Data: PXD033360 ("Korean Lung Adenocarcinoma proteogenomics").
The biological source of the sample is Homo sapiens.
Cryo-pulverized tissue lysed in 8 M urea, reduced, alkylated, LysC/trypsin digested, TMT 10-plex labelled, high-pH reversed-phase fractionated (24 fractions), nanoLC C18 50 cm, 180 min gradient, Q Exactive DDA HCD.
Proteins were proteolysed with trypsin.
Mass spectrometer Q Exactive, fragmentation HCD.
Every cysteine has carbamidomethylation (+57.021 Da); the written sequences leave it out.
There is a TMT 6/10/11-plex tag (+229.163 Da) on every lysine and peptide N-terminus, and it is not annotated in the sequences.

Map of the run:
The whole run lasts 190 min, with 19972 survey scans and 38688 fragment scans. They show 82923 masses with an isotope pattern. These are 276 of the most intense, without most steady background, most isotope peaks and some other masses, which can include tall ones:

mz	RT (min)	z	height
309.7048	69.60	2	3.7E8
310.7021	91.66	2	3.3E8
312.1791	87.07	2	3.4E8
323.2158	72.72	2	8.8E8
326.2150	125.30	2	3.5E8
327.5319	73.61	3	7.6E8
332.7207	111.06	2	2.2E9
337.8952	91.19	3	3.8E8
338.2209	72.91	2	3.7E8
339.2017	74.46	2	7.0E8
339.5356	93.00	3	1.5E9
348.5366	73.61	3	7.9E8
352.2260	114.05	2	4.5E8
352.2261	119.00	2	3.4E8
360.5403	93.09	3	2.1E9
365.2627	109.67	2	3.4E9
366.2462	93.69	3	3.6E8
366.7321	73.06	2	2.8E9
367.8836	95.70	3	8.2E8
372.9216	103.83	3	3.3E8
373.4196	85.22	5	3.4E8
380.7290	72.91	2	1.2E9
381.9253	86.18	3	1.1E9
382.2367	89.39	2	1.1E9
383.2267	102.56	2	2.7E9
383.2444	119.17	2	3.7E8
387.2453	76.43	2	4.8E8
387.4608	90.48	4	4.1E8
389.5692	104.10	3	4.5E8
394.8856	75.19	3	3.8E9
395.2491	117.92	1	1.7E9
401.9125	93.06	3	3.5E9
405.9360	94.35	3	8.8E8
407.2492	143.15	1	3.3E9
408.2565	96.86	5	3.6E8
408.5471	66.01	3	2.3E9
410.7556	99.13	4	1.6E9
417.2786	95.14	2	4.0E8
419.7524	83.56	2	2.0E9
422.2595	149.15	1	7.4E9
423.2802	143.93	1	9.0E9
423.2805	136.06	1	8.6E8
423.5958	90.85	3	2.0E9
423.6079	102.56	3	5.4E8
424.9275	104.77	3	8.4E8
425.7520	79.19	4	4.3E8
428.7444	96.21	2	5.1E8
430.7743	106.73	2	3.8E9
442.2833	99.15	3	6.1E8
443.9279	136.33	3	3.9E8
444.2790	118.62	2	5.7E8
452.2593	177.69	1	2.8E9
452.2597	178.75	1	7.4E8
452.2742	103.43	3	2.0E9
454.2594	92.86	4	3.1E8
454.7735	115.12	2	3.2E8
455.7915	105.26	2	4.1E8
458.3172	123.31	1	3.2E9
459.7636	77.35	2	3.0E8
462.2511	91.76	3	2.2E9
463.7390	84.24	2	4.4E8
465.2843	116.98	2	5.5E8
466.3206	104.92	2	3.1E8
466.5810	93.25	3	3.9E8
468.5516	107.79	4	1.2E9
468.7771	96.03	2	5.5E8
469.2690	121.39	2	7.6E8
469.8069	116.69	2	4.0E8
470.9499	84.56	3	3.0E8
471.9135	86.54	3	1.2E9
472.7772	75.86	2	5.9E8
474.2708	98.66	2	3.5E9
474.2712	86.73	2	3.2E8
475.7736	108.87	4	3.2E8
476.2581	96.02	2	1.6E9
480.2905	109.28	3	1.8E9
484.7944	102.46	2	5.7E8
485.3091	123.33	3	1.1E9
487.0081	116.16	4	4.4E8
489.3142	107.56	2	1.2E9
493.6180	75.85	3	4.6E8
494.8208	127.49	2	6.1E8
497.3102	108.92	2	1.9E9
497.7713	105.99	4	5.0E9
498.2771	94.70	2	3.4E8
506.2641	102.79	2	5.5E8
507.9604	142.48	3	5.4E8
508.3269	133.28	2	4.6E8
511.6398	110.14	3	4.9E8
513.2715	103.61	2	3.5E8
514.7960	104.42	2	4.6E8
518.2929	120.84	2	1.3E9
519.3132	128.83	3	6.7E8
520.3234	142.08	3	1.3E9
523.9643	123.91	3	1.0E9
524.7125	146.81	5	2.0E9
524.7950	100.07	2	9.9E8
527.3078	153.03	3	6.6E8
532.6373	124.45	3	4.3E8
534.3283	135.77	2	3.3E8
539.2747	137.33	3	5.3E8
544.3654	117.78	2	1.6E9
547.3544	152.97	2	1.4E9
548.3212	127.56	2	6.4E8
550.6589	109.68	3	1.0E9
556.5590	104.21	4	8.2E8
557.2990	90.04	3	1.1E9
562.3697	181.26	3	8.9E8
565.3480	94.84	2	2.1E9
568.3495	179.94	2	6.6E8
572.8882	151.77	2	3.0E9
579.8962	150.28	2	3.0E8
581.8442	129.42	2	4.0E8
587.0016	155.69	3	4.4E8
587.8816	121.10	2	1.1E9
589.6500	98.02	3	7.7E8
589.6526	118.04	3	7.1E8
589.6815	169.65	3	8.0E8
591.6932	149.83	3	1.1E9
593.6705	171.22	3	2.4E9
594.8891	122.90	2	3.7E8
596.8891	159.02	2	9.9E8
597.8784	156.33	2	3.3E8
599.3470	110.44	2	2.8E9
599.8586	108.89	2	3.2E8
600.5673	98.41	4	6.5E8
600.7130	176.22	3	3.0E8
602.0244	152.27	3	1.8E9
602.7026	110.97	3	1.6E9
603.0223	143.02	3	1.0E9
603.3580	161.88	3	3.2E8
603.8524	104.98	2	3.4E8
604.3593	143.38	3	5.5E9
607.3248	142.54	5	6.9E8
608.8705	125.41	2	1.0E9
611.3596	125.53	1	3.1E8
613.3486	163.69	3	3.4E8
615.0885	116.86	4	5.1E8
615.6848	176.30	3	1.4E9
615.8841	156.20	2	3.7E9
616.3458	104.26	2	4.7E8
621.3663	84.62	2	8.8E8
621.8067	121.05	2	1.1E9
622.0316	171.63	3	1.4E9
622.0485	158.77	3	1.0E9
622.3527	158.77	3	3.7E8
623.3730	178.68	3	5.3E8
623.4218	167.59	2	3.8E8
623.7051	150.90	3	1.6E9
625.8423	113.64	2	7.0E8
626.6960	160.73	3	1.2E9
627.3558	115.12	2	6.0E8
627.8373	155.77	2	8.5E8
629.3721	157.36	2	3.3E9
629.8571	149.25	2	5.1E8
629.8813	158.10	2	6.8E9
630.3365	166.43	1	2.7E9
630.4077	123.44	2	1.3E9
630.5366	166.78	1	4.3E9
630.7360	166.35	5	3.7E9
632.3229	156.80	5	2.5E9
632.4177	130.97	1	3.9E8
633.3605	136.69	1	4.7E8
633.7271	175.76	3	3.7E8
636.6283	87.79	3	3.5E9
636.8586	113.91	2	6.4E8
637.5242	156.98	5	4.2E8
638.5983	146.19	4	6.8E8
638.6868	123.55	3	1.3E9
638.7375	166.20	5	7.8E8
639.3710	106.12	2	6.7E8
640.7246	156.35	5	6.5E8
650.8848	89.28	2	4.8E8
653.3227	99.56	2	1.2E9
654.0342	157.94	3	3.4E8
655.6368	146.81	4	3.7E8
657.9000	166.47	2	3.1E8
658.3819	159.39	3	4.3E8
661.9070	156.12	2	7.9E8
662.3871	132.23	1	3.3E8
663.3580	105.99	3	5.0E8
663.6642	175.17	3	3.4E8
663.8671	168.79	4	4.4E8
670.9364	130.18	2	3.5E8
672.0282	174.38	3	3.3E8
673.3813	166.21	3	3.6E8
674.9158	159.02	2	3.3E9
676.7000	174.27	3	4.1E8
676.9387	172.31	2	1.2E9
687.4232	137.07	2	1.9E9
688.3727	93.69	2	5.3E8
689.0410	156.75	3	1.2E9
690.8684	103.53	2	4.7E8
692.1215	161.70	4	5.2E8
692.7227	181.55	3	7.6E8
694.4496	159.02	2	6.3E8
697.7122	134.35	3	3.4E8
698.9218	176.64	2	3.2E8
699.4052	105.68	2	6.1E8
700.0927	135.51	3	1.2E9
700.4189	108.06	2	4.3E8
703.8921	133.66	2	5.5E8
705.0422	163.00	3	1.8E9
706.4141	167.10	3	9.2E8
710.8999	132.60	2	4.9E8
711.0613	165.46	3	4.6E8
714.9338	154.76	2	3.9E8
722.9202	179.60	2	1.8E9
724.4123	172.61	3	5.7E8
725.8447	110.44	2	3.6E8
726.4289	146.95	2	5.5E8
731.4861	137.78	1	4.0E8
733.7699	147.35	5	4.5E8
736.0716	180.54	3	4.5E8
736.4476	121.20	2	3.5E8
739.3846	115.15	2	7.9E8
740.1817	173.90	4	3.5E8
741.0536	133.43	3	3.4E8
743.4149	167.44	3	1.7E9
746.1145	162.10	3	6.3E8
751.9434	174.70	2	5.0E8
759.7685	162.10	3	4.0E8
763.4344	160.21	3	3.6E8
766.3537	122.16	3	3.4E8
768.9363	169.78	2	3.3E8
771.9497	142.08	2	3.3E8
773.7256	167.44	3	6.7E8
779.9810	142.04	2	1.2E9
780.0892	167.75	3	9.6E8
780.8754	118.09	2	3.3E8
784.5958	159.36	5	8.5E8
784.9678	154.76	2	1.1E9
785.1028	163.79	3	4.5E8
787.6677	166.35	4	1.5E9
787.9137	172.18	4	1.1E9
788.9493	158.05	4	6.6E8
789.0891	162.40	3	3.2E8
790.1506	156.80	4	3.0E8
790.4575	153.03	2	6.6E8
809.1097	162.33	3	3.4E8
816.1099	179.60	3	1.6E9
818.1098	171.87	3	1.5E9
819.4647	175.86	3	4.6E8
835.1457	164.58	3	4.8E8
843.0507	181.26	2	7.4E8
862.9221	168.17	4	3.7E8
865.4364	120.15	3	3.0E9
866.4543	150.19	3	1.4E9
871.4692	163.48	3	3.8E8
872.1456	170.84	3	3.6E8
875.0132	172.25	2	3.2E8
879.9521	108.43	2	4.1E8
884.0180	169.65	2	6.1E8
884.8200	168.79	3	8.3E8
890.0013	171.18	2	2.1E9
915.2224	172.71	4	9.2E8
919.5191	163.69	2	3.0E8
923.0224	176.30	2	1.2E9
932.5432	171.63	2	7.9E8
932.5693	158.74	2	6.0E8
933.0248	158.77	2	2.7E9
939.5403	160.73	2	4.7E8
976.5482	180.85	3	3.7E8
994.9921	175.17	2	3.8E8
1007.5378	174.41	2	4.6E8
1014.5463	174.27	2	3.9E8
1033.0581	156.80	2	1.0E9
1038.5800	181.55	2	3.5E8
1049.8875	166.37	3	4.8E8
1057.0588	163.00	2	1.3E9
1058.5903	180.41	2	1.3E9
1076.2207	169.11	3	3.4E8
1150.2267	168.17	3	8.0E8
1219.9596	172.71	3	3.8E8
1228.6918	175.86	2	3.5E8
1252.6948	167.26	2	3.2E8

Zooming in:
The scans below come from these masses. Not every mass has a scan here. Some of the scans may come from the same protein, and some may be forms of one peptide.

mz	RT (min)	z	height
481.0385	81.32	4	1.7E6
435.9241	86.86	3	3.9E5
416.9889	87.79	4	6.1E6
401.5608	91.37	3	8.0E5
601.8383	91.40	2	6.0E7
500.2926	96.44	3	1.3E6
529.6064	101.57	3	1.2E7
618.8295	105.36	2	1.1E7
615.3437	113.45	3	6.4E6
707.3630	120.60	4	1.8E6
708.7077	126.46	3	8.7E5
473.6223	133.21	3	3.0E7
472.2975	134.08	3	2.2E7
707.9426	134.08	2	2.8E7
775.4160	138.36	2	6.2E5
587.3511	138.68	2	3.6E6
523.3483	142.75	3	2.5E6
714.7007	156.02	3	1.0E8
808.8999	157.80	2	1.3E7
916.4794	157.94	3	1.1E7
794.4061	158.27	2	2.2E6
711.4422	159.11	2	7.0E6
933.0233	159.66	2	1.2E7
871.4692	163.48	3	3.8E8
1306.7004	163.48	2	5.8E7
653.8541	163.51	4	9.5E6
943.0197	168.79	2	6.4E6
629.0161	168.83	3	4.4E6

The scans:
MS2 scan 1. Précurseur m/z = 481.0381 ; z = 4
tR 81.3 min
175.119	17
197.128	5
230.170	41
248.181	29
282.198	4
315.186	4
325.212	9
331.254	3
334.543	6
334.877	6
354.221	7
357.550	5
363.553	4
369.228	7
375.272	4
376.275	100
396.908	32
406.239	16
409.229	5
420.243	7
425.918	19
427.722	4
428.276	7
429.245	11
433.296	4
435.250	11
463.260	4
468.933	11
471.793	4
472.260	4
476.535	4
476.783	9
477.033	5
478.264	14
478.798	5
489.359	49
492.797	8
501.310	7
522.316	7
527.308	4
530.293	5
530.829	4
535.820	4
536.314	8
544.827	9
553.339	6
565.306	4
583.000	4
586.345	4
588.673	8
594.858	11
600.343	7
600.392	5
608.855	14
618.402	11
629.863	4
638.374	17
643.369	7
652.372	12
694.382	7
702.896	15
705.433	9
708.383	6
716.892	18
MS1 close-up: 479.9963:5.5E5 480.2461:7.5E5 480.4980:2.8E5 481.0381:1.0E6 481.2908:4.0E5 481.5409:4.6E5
Labelled peaks: whole tag at 230.170; b4 3+ at 334.543; b4 3+ M+1 at 334.877; b5 3+ at 363.553; y1 at 376.275; b6 3+ at 406.239; b3-NH3 2+ at 428.276; b7 3+ at 435.250; parent-H2O 4+ at 476.535; parent-NH3 4+ at 476.783; parent-NH3 4+ M+1 at 477.033; b8 3+ at 478.264; y2 at 489.359; b4-NH3 2+ at 492.797; b4 2+ at 501.310; b5-H2O 2+ at 535.820; b5-NH3 2+ at 536.314; b5 2+ at 544.827; b6-NH3 2+ at 600.343; y3-H2O at 600.392; b6 2+ at 608.855; y3 at 618.402; b7-H2O 2+ at 643.369; b7 2+ at 652.372; y4 at 705.433; b8-NH3 2+ at 708.383; b8 2+ at 716.892
Putative peptide: KREESQSEIK [99%]

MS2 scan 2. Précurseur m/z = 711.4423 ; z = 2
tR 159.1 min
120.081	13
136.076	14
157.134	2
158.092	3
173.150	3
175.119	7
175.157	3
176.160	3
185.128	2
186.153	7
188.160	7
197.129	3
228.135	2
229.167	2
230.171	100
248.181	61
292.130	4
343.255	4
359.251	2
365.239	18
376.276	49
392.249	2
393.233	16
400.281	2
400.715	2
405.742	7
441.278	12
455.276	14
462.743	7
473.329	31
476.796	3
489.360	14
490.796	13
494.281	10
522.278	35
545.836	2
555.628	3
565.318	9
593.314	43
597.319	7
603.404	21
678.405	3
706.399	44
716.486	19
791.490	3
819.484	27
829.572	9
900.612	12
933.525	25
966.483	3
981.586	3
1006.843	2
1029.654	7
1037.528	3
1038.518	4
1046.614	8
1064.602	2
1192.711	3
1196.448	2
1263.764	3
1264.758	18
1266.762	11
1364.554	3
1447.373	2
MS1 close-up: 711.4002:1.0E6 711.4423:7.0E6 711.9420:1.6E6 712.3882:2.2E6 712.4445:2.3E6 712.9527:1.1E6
Labelled peaks: Imm-Y at 136.076; int(AL-CO) at 157.134; int(AL) at 185.128; int(LN) at 228.135; whole tag at 230.171; y1-NH3 at 359.251; a1 at 365.239; y1 at 376.276; b1 at 393.233; y2 at 489.360; a2 at 494.281; b2 at 522.278; a3 at 565.318; b3 at 593.314; y3 at 603.404; a4 at 678.405; b4 at 706.399; y4 at 716.486; a5 at 791.490; b5 at 819.484; y5 at 829.572; y6 at 900.612; b6 at 933.525; y7 at 1029.654; b7 at 1046.614
Putative peptide: YEALLNIK [99%]

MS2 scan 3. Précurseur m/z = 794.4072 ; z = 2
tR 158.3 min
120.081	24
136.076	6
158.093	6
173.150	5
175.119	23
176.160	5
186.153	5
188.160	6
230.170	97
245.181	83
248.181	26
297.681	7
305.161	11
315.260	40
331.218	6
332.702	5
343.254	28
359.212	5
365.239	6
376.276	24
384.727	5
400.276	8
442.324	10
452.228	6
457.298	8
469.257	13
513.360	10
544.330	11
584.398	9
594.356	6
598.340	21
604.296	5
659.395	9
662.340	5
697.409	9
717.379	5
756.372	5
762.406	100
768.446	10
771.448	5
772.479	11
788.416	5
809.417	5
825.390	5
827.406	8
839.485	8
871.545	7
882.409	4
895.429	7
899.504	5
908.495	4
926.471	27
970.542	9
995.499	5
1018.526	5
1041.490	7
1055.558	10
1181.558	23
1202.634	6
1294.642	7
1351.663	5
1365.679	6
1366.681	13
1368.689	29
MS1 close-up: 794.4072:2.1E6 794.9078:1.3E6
Labelled peaks: Imm-F at 120.081; y1-NH3 at 158.093; y1 at 175.119; whole tag at 230.170; y2-NH3 at 305.161; a1 at 315.260; b1 at 343.254; b2 at 400.276; y3-NH3 at 452.228; y3 at 469.257; b4-CH4SO at 598.340; b4 at 662.340; b5-CH4SO at 697.409; y6 at 756.372; parent-CH4SO 2+ at 762.406; b6-CH4SO at 768.446; y7 at 827.406; b7-CH4SO at 839.485; y8 at 926.471; y9 at 1041.490; b9-CH4SO at 1055.558; y11-CH4SO at 1181.558; b10-CH4SO at 1202.634
Putative peptide: IGM(ox)DVAASEFFR [99%]

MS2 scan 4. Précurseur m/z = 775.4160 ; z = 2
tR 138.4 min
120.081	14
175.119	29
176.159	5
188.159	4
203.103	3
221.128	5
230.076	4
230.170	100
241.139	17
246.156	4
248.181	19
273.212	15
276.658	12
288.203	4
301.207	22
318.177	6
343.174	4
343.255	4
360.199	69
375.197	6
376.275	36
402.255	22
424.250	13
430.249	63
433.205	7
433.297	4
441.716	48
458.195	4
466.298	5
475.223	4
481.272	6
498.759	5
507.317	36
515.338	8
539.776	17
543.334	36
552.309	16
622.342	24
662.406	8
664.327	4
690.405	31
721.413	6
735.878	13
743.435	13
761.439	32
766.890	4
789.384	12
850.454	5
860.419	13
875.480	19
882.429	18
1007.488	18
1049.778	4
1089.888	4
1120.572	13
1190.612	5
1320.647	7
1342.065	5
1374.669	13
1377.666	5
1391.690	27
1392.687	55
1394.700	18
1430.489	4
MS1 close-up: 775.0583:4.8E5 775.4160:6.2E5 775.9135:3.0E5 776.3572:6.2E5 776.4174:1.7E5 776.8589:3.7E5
Labelled peaks: Imm-F at 120.081; y1 at 175.119; int(DN) at 230.076; whole tag at 230.170; y2 at 246.156; a1 at 273.212; b1 at 301.207; y3-NH3 at 343.174; y3 at 360.199; a2 at 402.255; b2 at 430.249; y4-NH3 at 458.195; y4 at 475.223; a3 at 515.338; b3 at 543.334; a4 at 662.406; b4 at 690.405; b5-H2O at 743.435; b5 at 761.439; y7 at 789.384; y8 at 860.419; b6 at 875.480; y9 at 1007.488; y10 at 1120.572
Putative peptide: AQ(deam)IFANTVDNAR [90%]

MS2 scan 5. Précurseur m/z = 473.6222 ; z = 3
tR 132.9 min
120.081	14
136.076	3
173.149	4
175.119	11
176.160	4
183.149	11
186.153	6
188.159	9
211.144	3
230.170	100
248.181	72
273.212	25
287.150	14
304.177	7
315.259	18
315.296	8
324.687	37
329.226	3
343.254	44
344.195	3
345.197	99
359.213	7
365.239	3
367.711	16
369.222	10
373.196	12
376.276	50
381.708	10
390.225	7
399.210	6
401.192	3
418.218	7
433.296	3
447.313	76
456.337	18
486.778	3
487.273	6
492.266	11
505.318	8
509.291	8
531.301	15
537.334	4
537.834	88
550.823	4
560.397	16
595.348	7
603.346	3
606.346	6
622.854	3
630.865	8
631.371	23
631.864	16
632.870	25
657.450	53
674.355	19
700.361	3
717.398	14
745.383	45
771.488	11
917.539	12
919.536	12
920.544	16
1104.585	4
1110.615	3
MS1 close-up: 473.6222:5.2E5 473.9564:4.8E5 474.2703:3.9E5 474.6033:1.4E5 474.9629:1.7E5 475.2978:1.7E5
Labelled peaks: Imm-F at 120.081; int(PL-CO) at 183.149; int(PL) at 211.144; whole tag at 230.170; int(FR) at 304.177; b3 2+ at 324.687; y4 2+ at 329.226; b1 at 345.197; b4-NH3 2+ at 373.196; y1 at 376.276; b4 2+ at 381.708; int(FRN) at 418.218; y2 at 447.313; b6 2+ at 486.778; b2 at 492.266; y7 2+ at 537.834; y3 at 560.397; y4 at 657.450; b4-NH3 at 745.383; y5 at 771.488
Putative peptide: N(deam)FRNPLAK [99%]

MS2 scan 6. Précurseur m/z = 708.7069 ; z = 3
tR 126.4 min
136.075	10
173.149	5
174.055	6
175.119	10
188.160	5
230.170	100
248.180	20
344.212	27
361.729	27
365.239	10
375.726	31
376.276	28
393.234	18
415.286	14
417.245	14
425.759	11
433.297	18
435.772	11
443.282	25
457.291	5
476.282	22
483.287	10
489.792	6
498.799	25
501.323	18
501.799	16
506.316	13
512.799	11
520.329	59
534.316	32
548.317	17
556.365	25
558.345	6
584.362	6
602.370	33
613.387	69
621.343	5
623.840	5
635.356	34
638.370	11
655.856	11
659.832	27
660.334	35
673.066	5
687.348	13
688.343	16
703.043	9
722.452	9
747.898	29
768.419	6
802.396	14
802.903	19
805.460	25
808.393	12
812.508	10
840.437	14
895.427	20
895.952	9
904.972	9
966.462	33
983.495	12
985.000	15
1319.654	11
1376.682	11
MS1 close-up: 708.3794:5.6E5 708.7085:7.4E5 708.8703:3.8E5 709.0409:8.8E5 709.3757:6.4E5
Labelled peaks: -
Putative peptide: no confident match

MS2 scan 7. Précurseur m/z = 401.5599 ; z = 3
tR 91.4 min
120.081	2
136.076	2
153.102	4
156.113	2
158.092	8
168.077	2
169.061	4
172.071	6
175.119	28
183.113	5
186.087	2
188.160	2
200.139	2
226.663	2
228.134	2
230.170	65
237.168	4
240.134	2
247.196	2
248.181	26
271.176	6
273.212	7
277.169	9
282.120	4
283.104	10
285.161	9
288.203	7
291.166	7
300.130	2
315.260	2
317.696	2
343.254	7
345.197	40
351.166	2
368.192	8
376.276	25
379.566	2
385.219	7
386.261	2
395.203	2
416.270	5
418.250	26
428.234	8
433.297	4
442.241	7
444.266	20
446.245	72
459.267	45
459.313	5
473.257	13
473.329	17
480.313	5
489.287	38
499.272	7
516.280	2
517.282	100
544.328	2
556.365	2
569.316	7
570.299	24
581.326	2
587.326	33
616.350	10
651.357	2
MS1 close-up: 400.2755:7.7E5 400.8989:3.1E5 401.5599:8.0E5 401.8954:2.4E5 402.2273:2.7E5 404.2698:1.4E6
Labelled peaks: y1-NH3 at 158.092; int(GN) at 172.071; y1 at 175.119; int(QG) at 186.087; int(VQ-CO) at 200.139; int(VQ) at 228.134; whole tag at 230.170; y2-NH3 at 271.176; y2 at 288.203; int(QGN) at 300.130; b1 at 345.197; y3-NH3 at 385.219; a2 at 418.250; b2-H2O at 428.234; y4-NH3 at 442.241; b2 at 446.245; y4 at 459.267; a3 at 489.287; b3-H2O at 499.272; b3 at 517.282; y5-NH3 at 570.299; y5 at 587.326; b4 at 616.350
Putative peptide: DTAVQGNIR [99%]

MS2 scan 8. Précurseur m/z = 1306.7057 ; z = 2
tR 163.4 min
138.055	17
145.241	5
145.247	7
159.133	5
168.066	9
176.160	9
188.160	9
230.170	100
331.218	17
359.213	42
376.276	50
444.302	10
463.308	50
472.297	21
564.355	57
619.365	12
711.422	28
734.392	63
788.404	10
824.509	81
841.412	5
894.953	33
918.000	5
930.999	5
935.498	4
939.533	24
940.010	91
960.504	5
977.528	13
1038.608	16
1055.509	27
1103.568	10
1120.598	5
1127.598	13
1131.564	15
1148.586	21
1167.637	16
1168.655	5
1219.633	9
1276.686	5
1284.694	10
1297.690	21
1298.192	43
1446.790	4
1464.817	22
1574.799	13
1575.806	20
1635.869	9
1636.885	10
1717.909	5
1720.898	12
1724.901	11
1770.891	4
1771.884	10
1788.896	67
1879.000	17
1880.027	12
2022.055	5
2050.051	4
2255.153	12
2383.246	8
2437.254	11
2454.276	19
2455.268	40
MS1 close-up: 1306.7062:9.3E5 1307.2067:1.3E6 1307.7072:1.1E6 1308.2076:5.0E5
Labelled peaks: whole tag at 230.170; a1 at 331.218; b1 at 359.213; y1 at 376.276; a2 at 444.302; y2 at 463.308; b2 at 472.297; y3 at 564.355; b3 at 619.365; y4 at 711.422; b4 at 734.392; y5 at 824.509; b14 2+ at 894.953; y15-H2O 2+ at 930.999; y6 at 939.533; y15 2+ at 940.010; b6-NH3 at 960.504; b6 at 977.528; y7 at 1038.608; a8 at 1120.598; y18 2+ at 1127.598; b8-NH3 at 1131.564; b8 at 1148.586; y8 at 1167.637; parent-H2O 2+ at 1297.690; parent-NH3 2+ at 1298.192; y11 at 1464.817; b12 at 1574.799; b12 M+1 at 1575.806; y13 at 1635.869; y13 M+1 at 1636.885; b14-H2O at 1770.891; b14-NH3 at 1771.884; b14 at 1788.896; y15 at 1879.000
Putative peptide: EIFDSRGNPTVEVDLFTSK [99%]

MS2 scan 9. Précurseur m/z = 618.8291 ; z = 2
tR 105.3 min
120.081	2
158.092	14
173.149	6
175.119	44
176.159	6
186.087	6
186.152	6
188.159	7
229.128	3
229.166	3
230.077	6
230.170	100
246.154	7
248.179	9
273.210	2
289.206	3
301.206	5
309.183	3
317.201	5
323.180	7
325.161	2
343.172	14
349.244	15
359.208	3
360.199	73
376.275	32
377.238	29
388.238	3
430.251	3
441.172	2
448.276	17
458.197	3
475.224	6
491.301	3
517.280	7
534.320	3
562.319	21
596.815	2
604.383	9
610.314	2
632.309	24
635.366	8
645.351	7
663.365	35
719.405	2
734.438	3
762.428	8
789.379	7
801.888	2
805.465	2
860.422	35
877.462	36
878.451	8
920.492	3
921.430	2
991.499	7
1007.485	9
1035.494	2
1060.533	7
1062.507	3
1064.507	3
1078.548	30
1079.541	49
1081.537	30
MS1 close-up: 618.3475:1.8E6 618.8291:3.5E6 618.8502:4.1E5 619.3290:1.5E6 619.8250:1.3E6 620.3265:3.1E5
Compared with scan 4, this peptide measures about 313.17 Da lighter. The peaks in common include scan 4's y1, y2, y3, y4, y7 and y8. Shifted by that mass: scan 4's b4 to 377.238 (b1 here), b5 to 448.276 (b2 here), b6 to 562.319 (b3 here).
Labelled peaks: Imm-F at 120.081; y1-NH3 at 158.092; y1 at 175.119; int(AN) at 186.087; y2-NH3 at 229.128; int(DN) at 230.077; whole tag at 230.170; y2 at 246.154; y3-NH3 at 343.172; a1 at 349.244; y3 at 360.199; b1 at 377.238; b2 at 448.276; y4-NH3 at 458.197; y4 at 475.224; a3 at 534.320; b3 at 562.319; parent-NH3 2+ at 610.314; a4 at 635.366; b4-H2O at 645.351; b4 at 663.365; a5 at 734.438; b5 at 762.428; y7 at 789.379; y8 at 860.422; b6 at 877.462; b7 at 991.499
Putative peptide: FANTVDNAR [99%]

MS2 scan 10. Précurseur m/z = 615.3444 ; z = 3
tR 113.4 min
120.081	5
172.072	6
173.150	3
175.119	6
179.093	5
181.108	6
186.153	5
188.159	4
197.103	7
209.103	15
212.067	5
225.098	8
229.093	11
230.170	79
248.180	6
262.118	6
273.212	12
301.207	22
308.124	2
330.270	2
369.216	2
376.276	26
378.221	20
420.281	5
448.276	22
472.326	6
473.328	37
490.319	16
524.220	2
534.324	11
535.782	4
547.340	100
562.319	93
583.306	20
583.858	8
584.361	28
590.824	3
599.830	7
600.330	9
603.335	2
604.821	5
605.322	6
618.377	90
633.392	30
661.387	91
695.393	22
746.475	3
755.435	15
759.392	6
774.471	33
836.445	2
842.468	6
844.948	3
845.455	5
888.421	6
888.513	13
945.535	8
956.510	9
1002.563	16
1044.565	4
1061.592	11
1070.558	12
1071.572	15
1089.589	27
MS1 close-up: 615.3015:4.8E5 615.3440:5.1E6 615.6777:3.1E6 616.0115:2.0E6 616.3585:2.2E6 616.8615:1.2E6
Labelled peaks: Imm-F at 120.081; int(NG) at 172.072; int(HA-CO) at 181.108; int(SH-CO) at 197.103; int(HA) at 209.103; int(SH) at 225.098; int(NGG) at 229.093; whole tag at 230.170; int(FN) at 262.118; a1 at 273.212; b1 at 301.207; y1 at 376.276; y5 2+ at 378.221; a2 at 420.281; b2 at 448.276; y2 at 490.319; a3 at 534.324; y9 2+ at 535.782; y3 at 547.340; b3 at 562.319; b10-H2O 2+ at 604.821; b10-H2O 2+ M+1 at 605.322; y4 at 618.377; a4 at 633.392; b4 at 661.387; a5 at 746.475; y5 at 755.435; b5 at 774.471; y6 at 842.468; b6 at 888.513; b7 at 945.535; y8 at 956.510; b8 at 1002.563; a9 at 1061.592; y9 at 1070.558; b9-H2O at 1071.572; b9 at 1089.589
Putative peptide: AFNVINGGSHAGNK [99%]

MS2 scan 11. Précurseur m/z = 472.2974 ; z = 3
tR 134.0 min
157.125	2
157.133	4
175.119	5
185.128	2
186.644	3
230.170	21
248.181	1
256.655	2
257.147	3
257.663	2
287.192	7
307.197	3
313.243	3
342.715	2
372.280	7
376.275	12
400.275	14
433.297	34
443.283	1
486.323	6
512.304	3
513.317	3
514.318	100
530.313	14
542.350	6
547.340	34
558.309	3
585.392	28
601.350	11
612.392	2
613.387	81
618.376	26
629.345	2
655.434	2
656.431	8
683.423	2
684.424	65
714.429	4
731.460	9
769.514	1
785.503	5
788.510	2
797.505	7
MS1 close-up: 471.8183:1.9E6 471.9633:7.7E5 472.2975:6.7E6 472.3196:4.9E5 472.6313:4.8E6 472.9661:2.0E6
Labelled peaks: int(AL-CO) at 157.133; int(AL) at 185.128; whole tag at 230.170; b1 at 287.192; a2 at 372.280; y1 at 376.275; b2 at 400.275; y2 at 433.297; a3 at 486.323; b3 at 514.318; y3-NH3 at 530.313; y3 at 547.340; a4 at 585.392; y4-NH3 at 601.350; b4 at 613.387; y4 at 618.376; a5 at 656.431; b5 at 684.424; y5-NH3 at 714.429; y5 at 731.460; a6 at 769.514; b6 at 797.505
Putative peptide: GINVALANGK [99%]

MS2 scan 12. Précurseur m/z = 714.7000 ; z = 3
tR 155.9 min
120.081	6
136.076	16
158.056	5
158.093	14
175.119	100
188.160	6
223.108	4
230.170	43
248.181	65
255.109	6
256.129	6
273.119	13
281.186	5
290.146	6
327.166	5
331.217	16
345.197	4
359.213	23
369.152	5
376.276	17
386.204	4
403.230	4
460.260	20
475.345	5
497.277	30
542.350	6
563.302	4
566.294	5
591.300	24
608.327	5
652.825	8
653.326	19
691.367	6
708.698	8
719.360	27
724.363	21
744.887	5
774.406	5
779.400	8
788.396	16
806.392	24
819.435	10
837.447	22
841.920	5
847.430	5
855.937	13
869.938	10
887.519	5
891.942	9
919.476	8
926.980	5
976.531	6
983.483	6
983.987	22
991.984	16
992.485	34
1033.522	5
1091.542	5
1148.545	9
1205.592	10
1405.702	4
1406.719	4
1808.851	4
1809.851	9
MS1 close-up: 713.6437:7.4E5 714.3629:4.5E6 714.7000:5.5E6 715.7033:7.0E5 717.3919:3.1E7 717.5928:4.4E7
Labelled peaks: Imm-Y at 136.076; y1-NH3 at 158.093; y1 at 175.119; whole tag at 230.170; y2-NH3 at 273.119; y2 at 290.146; y5 2+ at 327.166; a1 at 331.217; b1 at 359.213; y3-NH3 at 386.204; y3 at 403.230; b2 at 460.260; y8 2+ at 497.277; a3 at 563.302; y4 at 566.294; b3 at 591.300; b9 2+ at 652.825; y5 at 653.326; a4 at 691.367; parent-NH3 3+ at 708.698; b4 at 719.360; y6 at 724.363; b11 2+ at 744.887; b12-H2O 2+ at 779.400; b12 2+ at 788.396; b5 at 806.392; y7-H2O at 819.435; y7 at 837.447; b13 2+ at 869.938; y15 2+ at 891.942; b6 at 919.476; b15 2+ at 983.987; b7 at 1033.522; y9-NH3 at 1091.542; b8 at 1148.545; y10-NH3 at 1205.592; y12-NH3 at 1405.702
Putative peptide: ETMQSLNDRLASYLDR as its M+1 isotope [99%]

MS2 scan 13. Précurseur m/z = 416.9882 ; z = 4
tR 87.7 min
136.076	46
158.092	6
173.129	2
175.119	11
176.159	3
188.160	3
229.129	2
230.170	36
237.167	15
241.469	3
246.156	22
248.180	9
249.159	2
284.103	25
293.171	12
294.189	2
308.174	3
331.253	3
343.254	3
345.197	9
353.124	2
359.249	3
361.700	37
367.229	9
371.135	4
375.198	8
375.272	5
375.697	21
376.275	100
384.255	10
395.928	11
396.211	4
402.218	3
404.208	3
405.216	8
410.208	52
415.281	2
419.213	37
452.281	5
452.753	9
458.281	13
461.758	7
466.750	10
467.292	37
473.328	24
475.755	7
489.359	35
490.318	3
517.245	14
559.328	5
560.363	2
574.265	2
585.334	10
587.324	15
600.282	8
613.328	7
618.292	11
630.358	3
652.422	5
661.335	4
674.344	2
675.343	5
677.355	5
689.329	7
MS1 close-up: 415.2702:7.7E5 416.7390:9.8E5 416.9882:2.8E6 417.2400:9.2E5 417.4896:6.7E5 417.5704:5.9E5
Labelled peaks: -
Putative peptide: unknown

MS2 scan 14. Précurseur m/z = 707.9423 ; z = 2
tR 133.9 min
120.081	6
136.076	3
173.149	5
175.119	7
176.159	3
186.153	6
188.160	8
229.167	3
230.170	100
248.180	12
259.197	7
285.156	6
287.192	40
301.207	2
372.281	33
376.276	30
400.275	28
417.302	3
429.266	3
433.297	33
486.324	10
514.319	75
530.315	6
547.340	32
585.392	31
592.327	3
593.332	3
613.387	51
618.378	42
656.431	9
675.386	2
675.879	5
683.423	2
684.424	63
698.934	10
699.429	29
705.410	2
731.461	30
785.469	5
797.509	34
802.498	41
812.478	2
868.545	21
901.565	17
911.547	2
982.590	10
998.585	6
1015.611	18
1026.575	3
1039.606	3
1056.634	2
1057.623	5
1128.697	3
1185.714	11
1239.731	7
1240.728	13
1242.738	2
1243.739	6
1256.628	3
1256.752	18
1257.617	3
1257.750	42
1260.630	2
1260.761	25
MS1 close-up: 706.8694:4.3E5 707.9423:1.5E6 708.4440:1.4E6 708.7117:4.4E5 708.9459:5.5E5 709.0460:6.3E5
Same neutral mass as scan 11, in a different charge state and at about the same time. Shared peaks include that scan's b4, b5, b6, y1, y2, y3, y4 and y5.
Labelled peaks: whole tag at 230.170; a1 at 259.197; int(NVA) at 285.156; b1 at 287.192; a2 at 372.281; y1 at 376.276; b2 at 400.275; y2 at 433.297; a3 at 486.324; b3 at 514.319; y3-NH3 at 530.315; y3 at 547.340; a4 at 585.392; b4 at 613.387; y4 at 618.378; a5 at 656.431; b5 at 684.424; parent-H2O 2+ at 698.934; parent-NH3 2+ at 699.429; y5 at 731.461; y6-NH3 at 785.469; b6 at 797.509; y6 at 802.498; b7 at 868.545; y7 at 901.565; b8 at 982.590; y8-NH3 at 998.585; y8 at 1015.611; b9 at 1039.606; y9 at 1128.697
Putative peptide: GINVALANGK [99%]

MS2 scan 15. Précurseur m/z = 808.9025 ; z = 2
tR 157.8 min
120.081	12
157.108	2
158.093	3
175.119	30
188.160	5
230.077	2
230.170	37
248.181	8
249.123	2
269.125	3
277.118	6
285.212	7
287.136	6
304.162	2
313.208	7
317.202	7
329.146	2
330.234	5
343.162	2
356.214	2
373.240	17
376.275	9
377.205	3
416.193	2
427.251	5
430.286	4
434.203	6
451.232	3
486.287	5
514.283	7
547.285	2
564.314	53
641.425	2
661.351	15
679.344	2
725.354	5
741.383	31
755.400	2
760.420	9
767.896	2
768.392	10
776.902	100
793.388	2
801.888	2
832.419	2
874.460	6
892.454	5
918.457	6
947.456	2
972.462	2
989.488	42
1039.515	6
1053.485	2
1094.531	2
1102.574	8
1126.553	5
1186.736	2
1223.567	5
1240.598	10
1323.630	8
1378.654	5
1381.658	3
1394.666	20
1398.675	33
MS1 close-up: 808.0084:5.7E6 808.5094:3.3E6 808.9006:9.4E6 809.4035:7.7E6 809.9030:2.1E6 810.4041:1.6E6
Labelled peaks: Imm-F at 120.081; y1-H2O at 157.108; y1-NH3 at 158.093; y1 at 175.119; whole tag at 230.170; y2-NH3 at 287.136; y2 at 304.162; int(VND) at 329.146; int(NDI) at 343.162; b1 at 377.205; b2-CH4SO at 427.251; y3-NH3 at 434.203; y3 at 451.232; b3-CH4SO at 514.283; y4-NH3 at 547.285; y4 at 564.314; b4-CH4SO at 661.351; y5 at 679.344; b4 at 725.354; b5-CH4SO at 760.420; parent-CH4SO 2+ at 776.902; y6 at 793.388; b6-CH4SO at 874.460; y7 at 892.454; b7-CH4SO at 989.488; y8 at 1039.515; b7 at 1053.485; b8-CH4SO at 1102.574; y9 at 1126.553; y10-NH3 at 1223.567; y10 at 1240.598
Putative peptide: M(ox)NSFVNDIFER [99%]

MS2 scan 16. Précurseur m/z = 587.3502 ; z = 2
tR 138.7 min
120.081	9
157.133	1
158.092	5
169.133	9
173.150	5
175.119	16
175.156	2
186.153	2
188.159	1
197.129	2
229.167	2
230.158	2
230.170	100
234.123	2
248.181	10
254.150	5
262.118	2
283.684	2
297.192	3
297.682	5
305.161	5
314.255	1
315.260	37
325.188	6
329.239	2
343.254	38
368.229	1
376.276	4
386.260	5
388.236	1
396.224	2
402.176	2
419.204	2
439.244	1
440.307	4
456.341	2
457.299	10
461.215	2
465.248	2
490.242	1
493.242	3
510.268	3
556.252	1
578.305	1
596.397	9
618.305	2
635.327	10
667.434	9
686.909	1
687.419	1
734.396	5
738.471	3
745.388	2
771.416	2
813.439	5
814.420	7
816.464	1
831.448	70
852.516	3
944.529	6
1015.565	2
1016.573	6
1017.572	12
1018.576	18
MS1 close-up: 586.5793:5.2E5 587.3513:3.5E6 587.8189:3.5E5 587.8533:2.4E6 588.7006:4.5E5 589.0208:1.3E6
Labelled peaks: Imm-F at 120.081; y1-NH3 at 158.092; int(PV-CO) at 169.133; y1 at 175.119; int(PV) at 197.129; whole tag at 230.170; int(NF-CO) at 234.123; int(PVG) at 254.150; int(NF) at 262.118; y2-NH3 at 305.161; a1 at 315.260; int(PVGA) at 325.188; b1 at 343.254; int(PVGAA) at 396.224; y3-NH3 at 419.204; b2 at 440.307; y4-NH3 at 490.242; int(PVGAAN) at 510.268; y5 at 578.305; b4 at 596.397; y6-NH3 at 618.305; y6 at 635.327; b5 at 667.434; y7 at 734.396; b6 at 738.471; y8-NH3 at 814.420; y8 at 831.448; b7 at 852.516
Putative peptide: LPVGAANFR [99%]

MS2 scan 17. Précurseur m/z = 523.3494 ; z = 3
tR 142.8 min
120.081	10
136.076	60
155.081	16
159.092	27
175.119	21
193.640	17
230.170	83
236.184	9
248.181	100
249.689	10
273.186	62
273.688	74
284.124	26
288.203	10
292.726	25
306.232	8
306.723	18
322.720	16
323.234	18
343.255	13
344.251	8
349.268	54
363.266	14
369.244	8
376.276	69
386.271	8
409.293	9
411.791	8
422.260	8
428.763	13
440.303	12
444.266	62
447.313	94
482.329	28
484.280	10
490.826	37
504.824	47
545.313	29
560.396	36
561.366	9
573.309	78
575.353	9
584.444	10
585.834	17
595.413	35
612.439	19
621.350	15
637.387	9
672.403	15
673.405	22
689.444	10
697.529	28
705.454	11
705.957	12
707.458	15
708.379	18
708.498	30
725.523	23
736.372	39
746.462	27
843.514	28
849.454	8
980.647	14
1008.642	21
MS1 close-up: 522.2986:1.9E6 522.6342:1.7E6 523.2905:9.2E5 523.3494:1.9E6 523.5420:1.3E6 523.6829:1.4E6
Labelled peaks: b1 2+ at 193.640; whole tag at 230.170; int(PGE) at 284.124; b3 2+ at 306.723; b4 2+ at 363.266; y1 at 376.276; b1 at 386.271; b5 2+ at 411.791; y6 2+ at 422.260; b6 2+ at 440.303; y2 at 447.313; b2-NH3 at 482.329; b7 2+ at 504.824; y3 at 560.396; b8 2+ at 561.366; a3 at 584.444; b3-NH3 at 595.413; b3 at 612.439; y4 at 689.444; a4 at 697.529; b4-NH3 at 708.498; b4 at 725.523; y5 at 746.462; y6 at 843.514; a7 at 980.647; b7 at 1008.642
Putative peptide: RLLLPGELAK [99%]

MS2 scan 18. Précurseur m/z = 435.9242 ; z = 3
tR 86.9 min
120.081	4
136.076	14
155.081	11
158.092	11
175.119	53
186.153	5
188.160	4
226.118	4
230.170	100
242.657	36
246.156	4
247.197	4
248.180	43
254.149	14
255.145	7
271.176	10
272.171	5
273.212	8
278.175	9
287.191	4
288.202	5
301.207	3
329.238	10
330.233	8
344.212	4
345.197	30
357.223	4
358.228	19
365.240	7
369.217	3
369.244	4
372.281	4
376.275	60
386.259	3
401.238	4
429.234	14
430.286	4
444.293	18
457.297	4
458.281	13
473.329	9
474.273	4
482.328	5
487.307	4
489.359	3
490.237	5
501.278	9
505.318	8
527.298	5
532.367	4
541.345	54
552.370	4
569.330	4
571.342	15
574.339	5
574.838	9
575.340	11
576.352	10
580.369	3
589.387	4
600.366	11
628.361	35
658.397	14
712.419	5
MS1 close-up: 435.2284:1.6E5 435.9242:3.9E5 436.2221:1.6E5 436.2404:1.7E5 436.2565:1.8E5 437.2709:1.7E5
Labelled peaks: y1-NH3 at 158.092; y1 at 175.119; whole tag at 230.170; int(PGV) at 254.149; y5 2+ at 271.176; y2 at 288.202; b1 at 329.238; b2 at 386.259; y4 at 444.293; b3 at 457.297; y5 at 541.345; b5 at 571.342; a6 at 600.366; b6 at 628.361
Putative peptide: VGAGGGHPGVIR [99%]

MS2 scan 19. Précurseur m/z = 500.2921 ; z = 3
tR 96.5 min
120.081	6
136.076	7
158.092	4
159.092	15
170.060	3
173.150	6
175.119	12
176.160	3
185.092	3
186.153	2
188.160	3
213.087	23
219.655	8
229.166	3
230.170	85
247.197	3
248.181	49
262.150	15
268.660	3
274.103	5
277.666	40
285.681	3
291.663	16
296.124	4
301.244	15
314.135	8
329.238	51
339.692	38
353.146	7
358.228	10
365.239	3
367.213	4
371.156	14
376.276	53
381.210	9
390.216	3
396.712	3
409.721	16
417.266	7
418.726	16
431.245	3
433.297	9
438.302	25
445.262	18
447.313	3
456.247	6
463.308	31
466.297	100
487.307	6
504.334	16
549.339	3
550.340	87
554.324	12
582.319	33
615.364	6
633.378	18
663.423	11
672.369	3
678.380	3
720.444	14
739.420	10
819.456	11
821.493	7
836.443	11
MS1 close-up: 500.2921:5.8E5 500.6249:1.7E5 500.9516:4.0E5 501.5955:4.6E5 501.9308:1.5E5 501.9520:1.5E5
Labelled peaks: int(PD-CO) at 185.092; int(PD) at 213.087; whole tag at 230.170; int(DTG) at 274.103; int(PDT-H2O) at 296.124; a1 at 301.244; int(PDT) at 314.135; b1 at 329.238; b4 2+ at 339.692; int(PDTG) at 371.156; y1 at 376.276; b5-H2O 2+ at 381.210; b5 2+ at 390.216; b6-H2O 2+ at 409.721; b6 2+ at 418.726; a2 at 438.302; y2 at 463.308; b2 at 466.297; y3 at 550.340; y4 at 663.423; b4 at 678.380; y5 at 720.444; y6 at 821.493; b6 at 836.443
Putative peptide: VHPDTGISSK [99%]

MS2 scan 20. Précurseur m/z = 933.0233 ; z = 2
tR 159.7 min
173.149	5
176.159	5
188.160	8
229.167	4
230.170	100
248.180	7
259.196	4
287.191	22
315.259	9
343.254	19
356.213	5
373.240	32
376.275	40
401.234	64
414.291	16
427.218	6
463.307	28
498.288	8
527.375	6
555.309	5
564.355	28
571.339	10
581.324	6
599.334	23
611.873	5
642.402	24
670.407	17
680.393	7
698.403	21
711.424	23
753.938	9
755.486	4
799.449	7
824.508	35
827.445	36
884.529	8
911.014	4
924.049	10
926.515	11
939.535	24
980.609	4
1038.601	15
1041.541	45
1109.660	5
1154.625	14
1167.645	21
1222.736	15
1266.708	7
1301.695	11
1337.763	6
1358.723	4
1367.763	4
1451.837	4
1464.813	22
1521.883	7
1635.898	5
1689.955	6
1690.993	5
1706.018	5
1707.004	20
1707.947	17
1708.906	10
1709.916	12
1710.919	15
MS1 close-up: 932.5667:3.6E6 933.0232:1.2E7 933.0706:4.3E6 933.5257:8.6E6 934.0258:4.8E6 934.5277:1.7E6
Compared with scan 8, the neutral mass is about 747.36 Da lighter. The peaks in common include that scan's y2, y3, y4, y5, y6, y7, y8 and y11. Shifted by that mass: scan 8's b12 to 827.445 (b6 here), b14 to 1041.541 (b8 here).
Labelled peaks: whole tag at 230.170; a1 at 259.196; b1 at 287.191; a2 at 373.240; y1 at 376.275; b2 at 401.234; int(PTVE) at 427.218; y2 at 463.307; b3 at 498.288; y3 at 564.355; a4 at 571.339; b4-H2O at 581.324; b4 at 599.334; a5 at 670.407; b5-H2O at 680.393; b5 at 698.403; y4 at 711.424; a6 at 799.449; y5 at 824.508; b6 at 827.445; b7 at 926.515; y6 at 939.535; y7 at 1038.601; b8 at 1041.541; b9 at 1154.625; y8 at 1167.645; y9 at 1266.708; b10 at 1301.695; y10 at 1367.763; y11 at 1464.813
Putative peptide: GNPTVEVDLFTSK [99%]

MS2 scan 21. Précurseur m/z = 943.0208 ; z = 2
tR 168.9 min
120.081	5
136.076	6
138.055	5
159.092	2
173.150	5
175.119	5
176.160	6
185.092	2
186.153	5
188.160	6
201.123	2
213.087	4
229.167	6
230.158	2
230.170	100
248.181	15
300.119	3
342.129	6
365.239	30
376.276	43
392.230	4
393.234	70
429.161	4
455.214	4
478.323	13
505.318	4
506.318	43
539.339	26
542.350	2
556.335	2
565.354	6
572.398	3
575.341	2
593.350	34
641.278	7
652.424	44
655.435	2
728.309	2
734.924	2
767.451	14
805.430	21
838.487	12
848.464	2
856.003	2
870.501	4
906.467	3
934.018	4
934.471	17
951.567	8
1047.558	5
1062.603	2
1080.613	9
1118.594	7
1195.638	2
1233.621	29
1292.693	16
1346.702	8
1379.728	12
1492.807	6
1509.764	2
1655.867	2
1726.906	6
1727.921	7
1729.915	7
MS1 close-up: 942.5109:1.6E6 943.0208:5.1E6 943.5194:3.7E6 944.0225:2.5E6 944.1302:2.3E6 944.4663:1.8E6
Labelled peaks: Imm-Y at 136.076; int(SP) at 185.092; int(IS) at 201.123; int(PD) at 213.087; whole tag at 230.170; int(SPD) at 300.119; int(PDQ(deam)) at 342.129; a1 at 365.239; y1 at 376.276; b1 at 393.234; int(SPDQ(deam)) at 429.161; int(PDQ(deam)L) at 455.214; a2 at 478.323; b2 at 506.318; y2 at 539.339; a3 at 565.354; b3-H2O at 575.341; b3 at 593.350; int(PDQ(deam)LAD) at 641.278; y3 at 652.424; y4 at 767.451; b5 at 805.430; y5 at 838.487; parent-H2O 2+ at 934.018; b6 at 934.471; y6 at 951.567; b7 at 1047.558; y7-H2O at 1062.603; y7 at 1080.613; b8 at 1118.594; y8 at 1195.638; b9 at 1233.621; y9 at 1292.693; b10 at 1346.702; y10 at 1379.728; y11 at 1492.807; b11 at 1509.764
Putative peptide: YISPDQ(deam)LADLYK [99%]

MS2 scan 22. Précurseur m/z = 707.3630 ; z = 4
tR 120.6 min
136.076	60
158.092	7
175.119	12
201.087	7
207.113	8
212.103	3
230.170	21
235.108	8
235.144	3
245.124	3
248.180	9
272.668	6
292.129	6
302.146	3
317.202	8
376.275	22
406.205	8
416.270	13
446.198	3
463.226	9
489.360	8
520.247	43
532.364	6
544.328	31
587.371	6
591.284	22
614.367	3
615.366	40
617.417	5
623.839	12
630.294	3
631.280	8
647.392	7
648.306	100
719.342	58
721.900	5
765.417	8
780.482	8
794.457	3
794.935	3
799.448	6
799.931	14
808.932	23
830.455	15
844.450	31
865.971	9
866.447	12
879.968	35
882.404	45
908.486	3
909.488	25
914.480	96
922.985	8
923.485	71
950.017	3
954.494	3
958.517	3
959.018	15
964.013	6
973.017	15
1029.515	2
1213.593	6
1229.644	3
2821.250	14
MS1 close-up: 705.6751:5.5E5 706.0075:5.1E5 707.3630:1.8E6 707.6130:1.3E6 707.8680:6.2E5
Labelled peaks: Imm-Y at 136.076; y1-NH3 at 158.092; y1 at 175.119; int(YA-CO) at 207.113; whole tag at 230.170; int(YA) at 235.108; y2-NH3 at 245.124; int(YGA) at 292.129; y3-NH3 at 302.146; b1 at 317.202; y4 at 406.205; b2 at 416.270; y5-NH3 at 446.198; y5 at 463.226; y6 at 520.247; b3 at 544.328; a4 at 587.371; y7 at 591.284; b4 at 615.366; b10 2+ at 623.839; y8-H2O at 630.294; y8-NH3 at 631.280; y8 at 648.306; y9 at 719.342; b12 2+ at 721.900; b13 2+ at 765.417; b6 at 799.448; b14-H2O 2+ at 799.931; b14 2+ at 808.932; b15 2+ at 844.450; b16 2+ at 879.968; y10 at 882.404; b17-H2O 2+ at 914.480; b17 2+ at 923.485; b18-H2O 2+ at 964.013; b18 2+ at 973.017; b10-NH3 at 1229.644
Putative peptide: SVQAPSYGARPVSSAASVYAGAGGSGSR [99%]

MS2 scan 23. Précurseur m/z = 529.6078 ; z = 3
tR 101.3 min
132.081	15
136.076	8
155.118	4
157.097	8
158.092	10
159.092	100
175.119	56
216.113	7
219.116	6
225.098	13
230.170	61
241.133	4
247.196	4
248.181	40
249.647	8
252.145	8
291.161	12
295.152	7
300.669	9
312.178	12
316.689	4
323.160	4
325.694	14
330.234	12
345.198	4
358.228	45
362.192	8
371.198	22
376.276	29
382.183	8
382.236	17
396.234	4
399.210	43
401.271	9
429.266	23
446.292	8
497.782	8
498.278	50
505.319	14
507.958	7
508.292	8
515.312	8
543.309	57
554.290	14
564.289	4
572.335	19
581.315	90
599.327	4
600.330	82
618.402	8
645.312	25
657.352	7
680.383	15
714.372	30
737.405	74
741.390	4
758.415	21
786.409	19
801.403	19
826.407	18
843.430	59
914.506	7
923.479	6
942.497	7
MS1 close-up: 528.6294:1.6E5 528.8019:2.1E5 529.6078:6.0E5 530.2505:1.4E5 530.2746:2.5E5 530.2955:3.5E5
Labelled peaks: int(GV) at 157.097; y1-NH3 at 158.092; Imm-W at 159.092; y1 at 175.119; int(SH) at 225.098; whole tag at 230.170; y5-CH4SO 2+ at 291.161; y2-NH3 at 295.152; y2 at 312.178; y5 2+ at 323.160; a1 at 330.234; b1 at 358.228; y3-NH3 at 382.183; y3 at 399.210; a2 at 401.271; b2 at 429.266; y4 at 498.278; a3 at 515.312; b3 at 543.309; a4 at 572.335; y5-CH4SO at 581.315; b4 at 600.330; y5 at 645.312; y6-CH4SO at 680.383; y7-CH4SO at 737.405; a5 at 758.415; b5 at 786.409; y7 at 801.403; b6-NH3 at 826.407; b6 at 843.430; a7 at 914.506; y8-CH4SO at 923.479; b7 at 942.497
Putative peptide: QANGWGVM(ox)VSHR [99%]

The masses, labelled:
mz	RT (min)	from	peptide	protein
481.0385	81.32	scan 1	KREESQSEIK	PPFIA1
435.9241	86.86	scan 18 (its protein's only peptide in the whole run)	VGAGGGHPGVIR	PIM2 (rests on one peptide)
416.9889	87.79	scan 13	no label	-
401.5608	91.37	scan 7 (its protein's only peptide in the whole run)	DTAVQGNIR	PEF1 (rests on one peptide)
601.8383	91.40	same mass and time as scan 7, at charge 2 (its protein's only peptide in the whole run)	DTAVQGNIR	PEF1 (rests on one peptide)
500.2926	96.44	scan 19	VHPDTGISSK	H2BC5 (or a close relative)
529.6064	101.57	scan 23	QANGWGVM(ox)VSHR	ENO1
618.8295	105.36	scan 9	FANTVDNAR	KRT18 (or a close relative)
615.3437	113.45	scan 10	AFNVINGGSHAGNK	ENO1 (or a close relative)
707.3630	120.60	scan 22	SVQAPSYGARPVSSAASVYAGAGGSGSR	KRT18 (or a close relative)
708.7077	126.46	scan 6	no label	-
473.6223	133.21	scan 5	N(deam)FRNPLAK	ENO1
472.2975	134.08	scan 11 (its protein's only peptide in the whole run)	GINVALANGK	FAM3C (rests on one peptide)
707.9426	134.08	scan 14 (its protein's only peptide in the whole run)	GINVALANGK	FAM3C (rests on one peptide)
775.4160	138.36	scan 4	AQ(deam)IFANTVDNAR	KRT18 (or a close relative)
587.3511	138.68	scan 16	LPVGAANFR	ENO1
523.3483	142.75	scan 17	RLLLPGELAK	H2BC5 (or a close relative)
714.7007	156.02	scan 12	ETMQSLNDRLASYLDR as its M+1 isotope	KRT18 (or a close relative)
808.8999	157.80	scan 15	M(ox)NSFVNDIFER	H2BC5 (or a close relative)
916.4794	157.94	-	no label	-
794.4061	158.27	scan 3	IGM(ox)DVAASEFFR	ENO1
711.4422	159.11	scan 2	YEALLNIK	KRT18 (or a close relative)
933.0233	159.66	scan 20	GNPTVEVDLFTSK	ENO1
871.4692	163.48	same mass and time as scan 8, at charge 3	EIFDSRGNPTVEVDLFTSK	ENO1
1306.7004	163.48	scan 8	EIFDSRGNPTVEVDLFTSK	ENO1
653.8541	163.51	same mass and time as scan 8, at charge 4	EIFDSRGNPTVEVDLFTSK	ENO1
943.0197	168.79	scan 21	YISPDQ(deam)LADLYK	ENO1
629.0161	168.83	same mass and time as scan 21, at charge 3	YISPDQ(deam)LADLYK	ENO1

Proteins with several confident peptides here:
- Scans 2, 4, 9, 12 and 22: 5 peptides of Keratin, type I cytoskeletal 18 (KRT18, P05783). These scans cover residues 18-45, 82-97, 138-149 and 363-370 of its 430 residues.
- Scans 3, 5, 8, 10, 16, 20, 21 and 23: 8 peptides of Alpha-enolase (ENO1, P06733). These scans cover residues 10-28, 149-162, 171-179, 242-253, 270-281, 361-372 and 427-434 of its 434 residues. 1 of the peptides could also come from a close relative.
- Scans 15, 17 and 19: 3 peptides of Histone H2B type 1-D (H2BC5, P58876). These scans cover residues 49-58, 63-73 and 100-109 of its 126 residues. Each could also come from a close relative.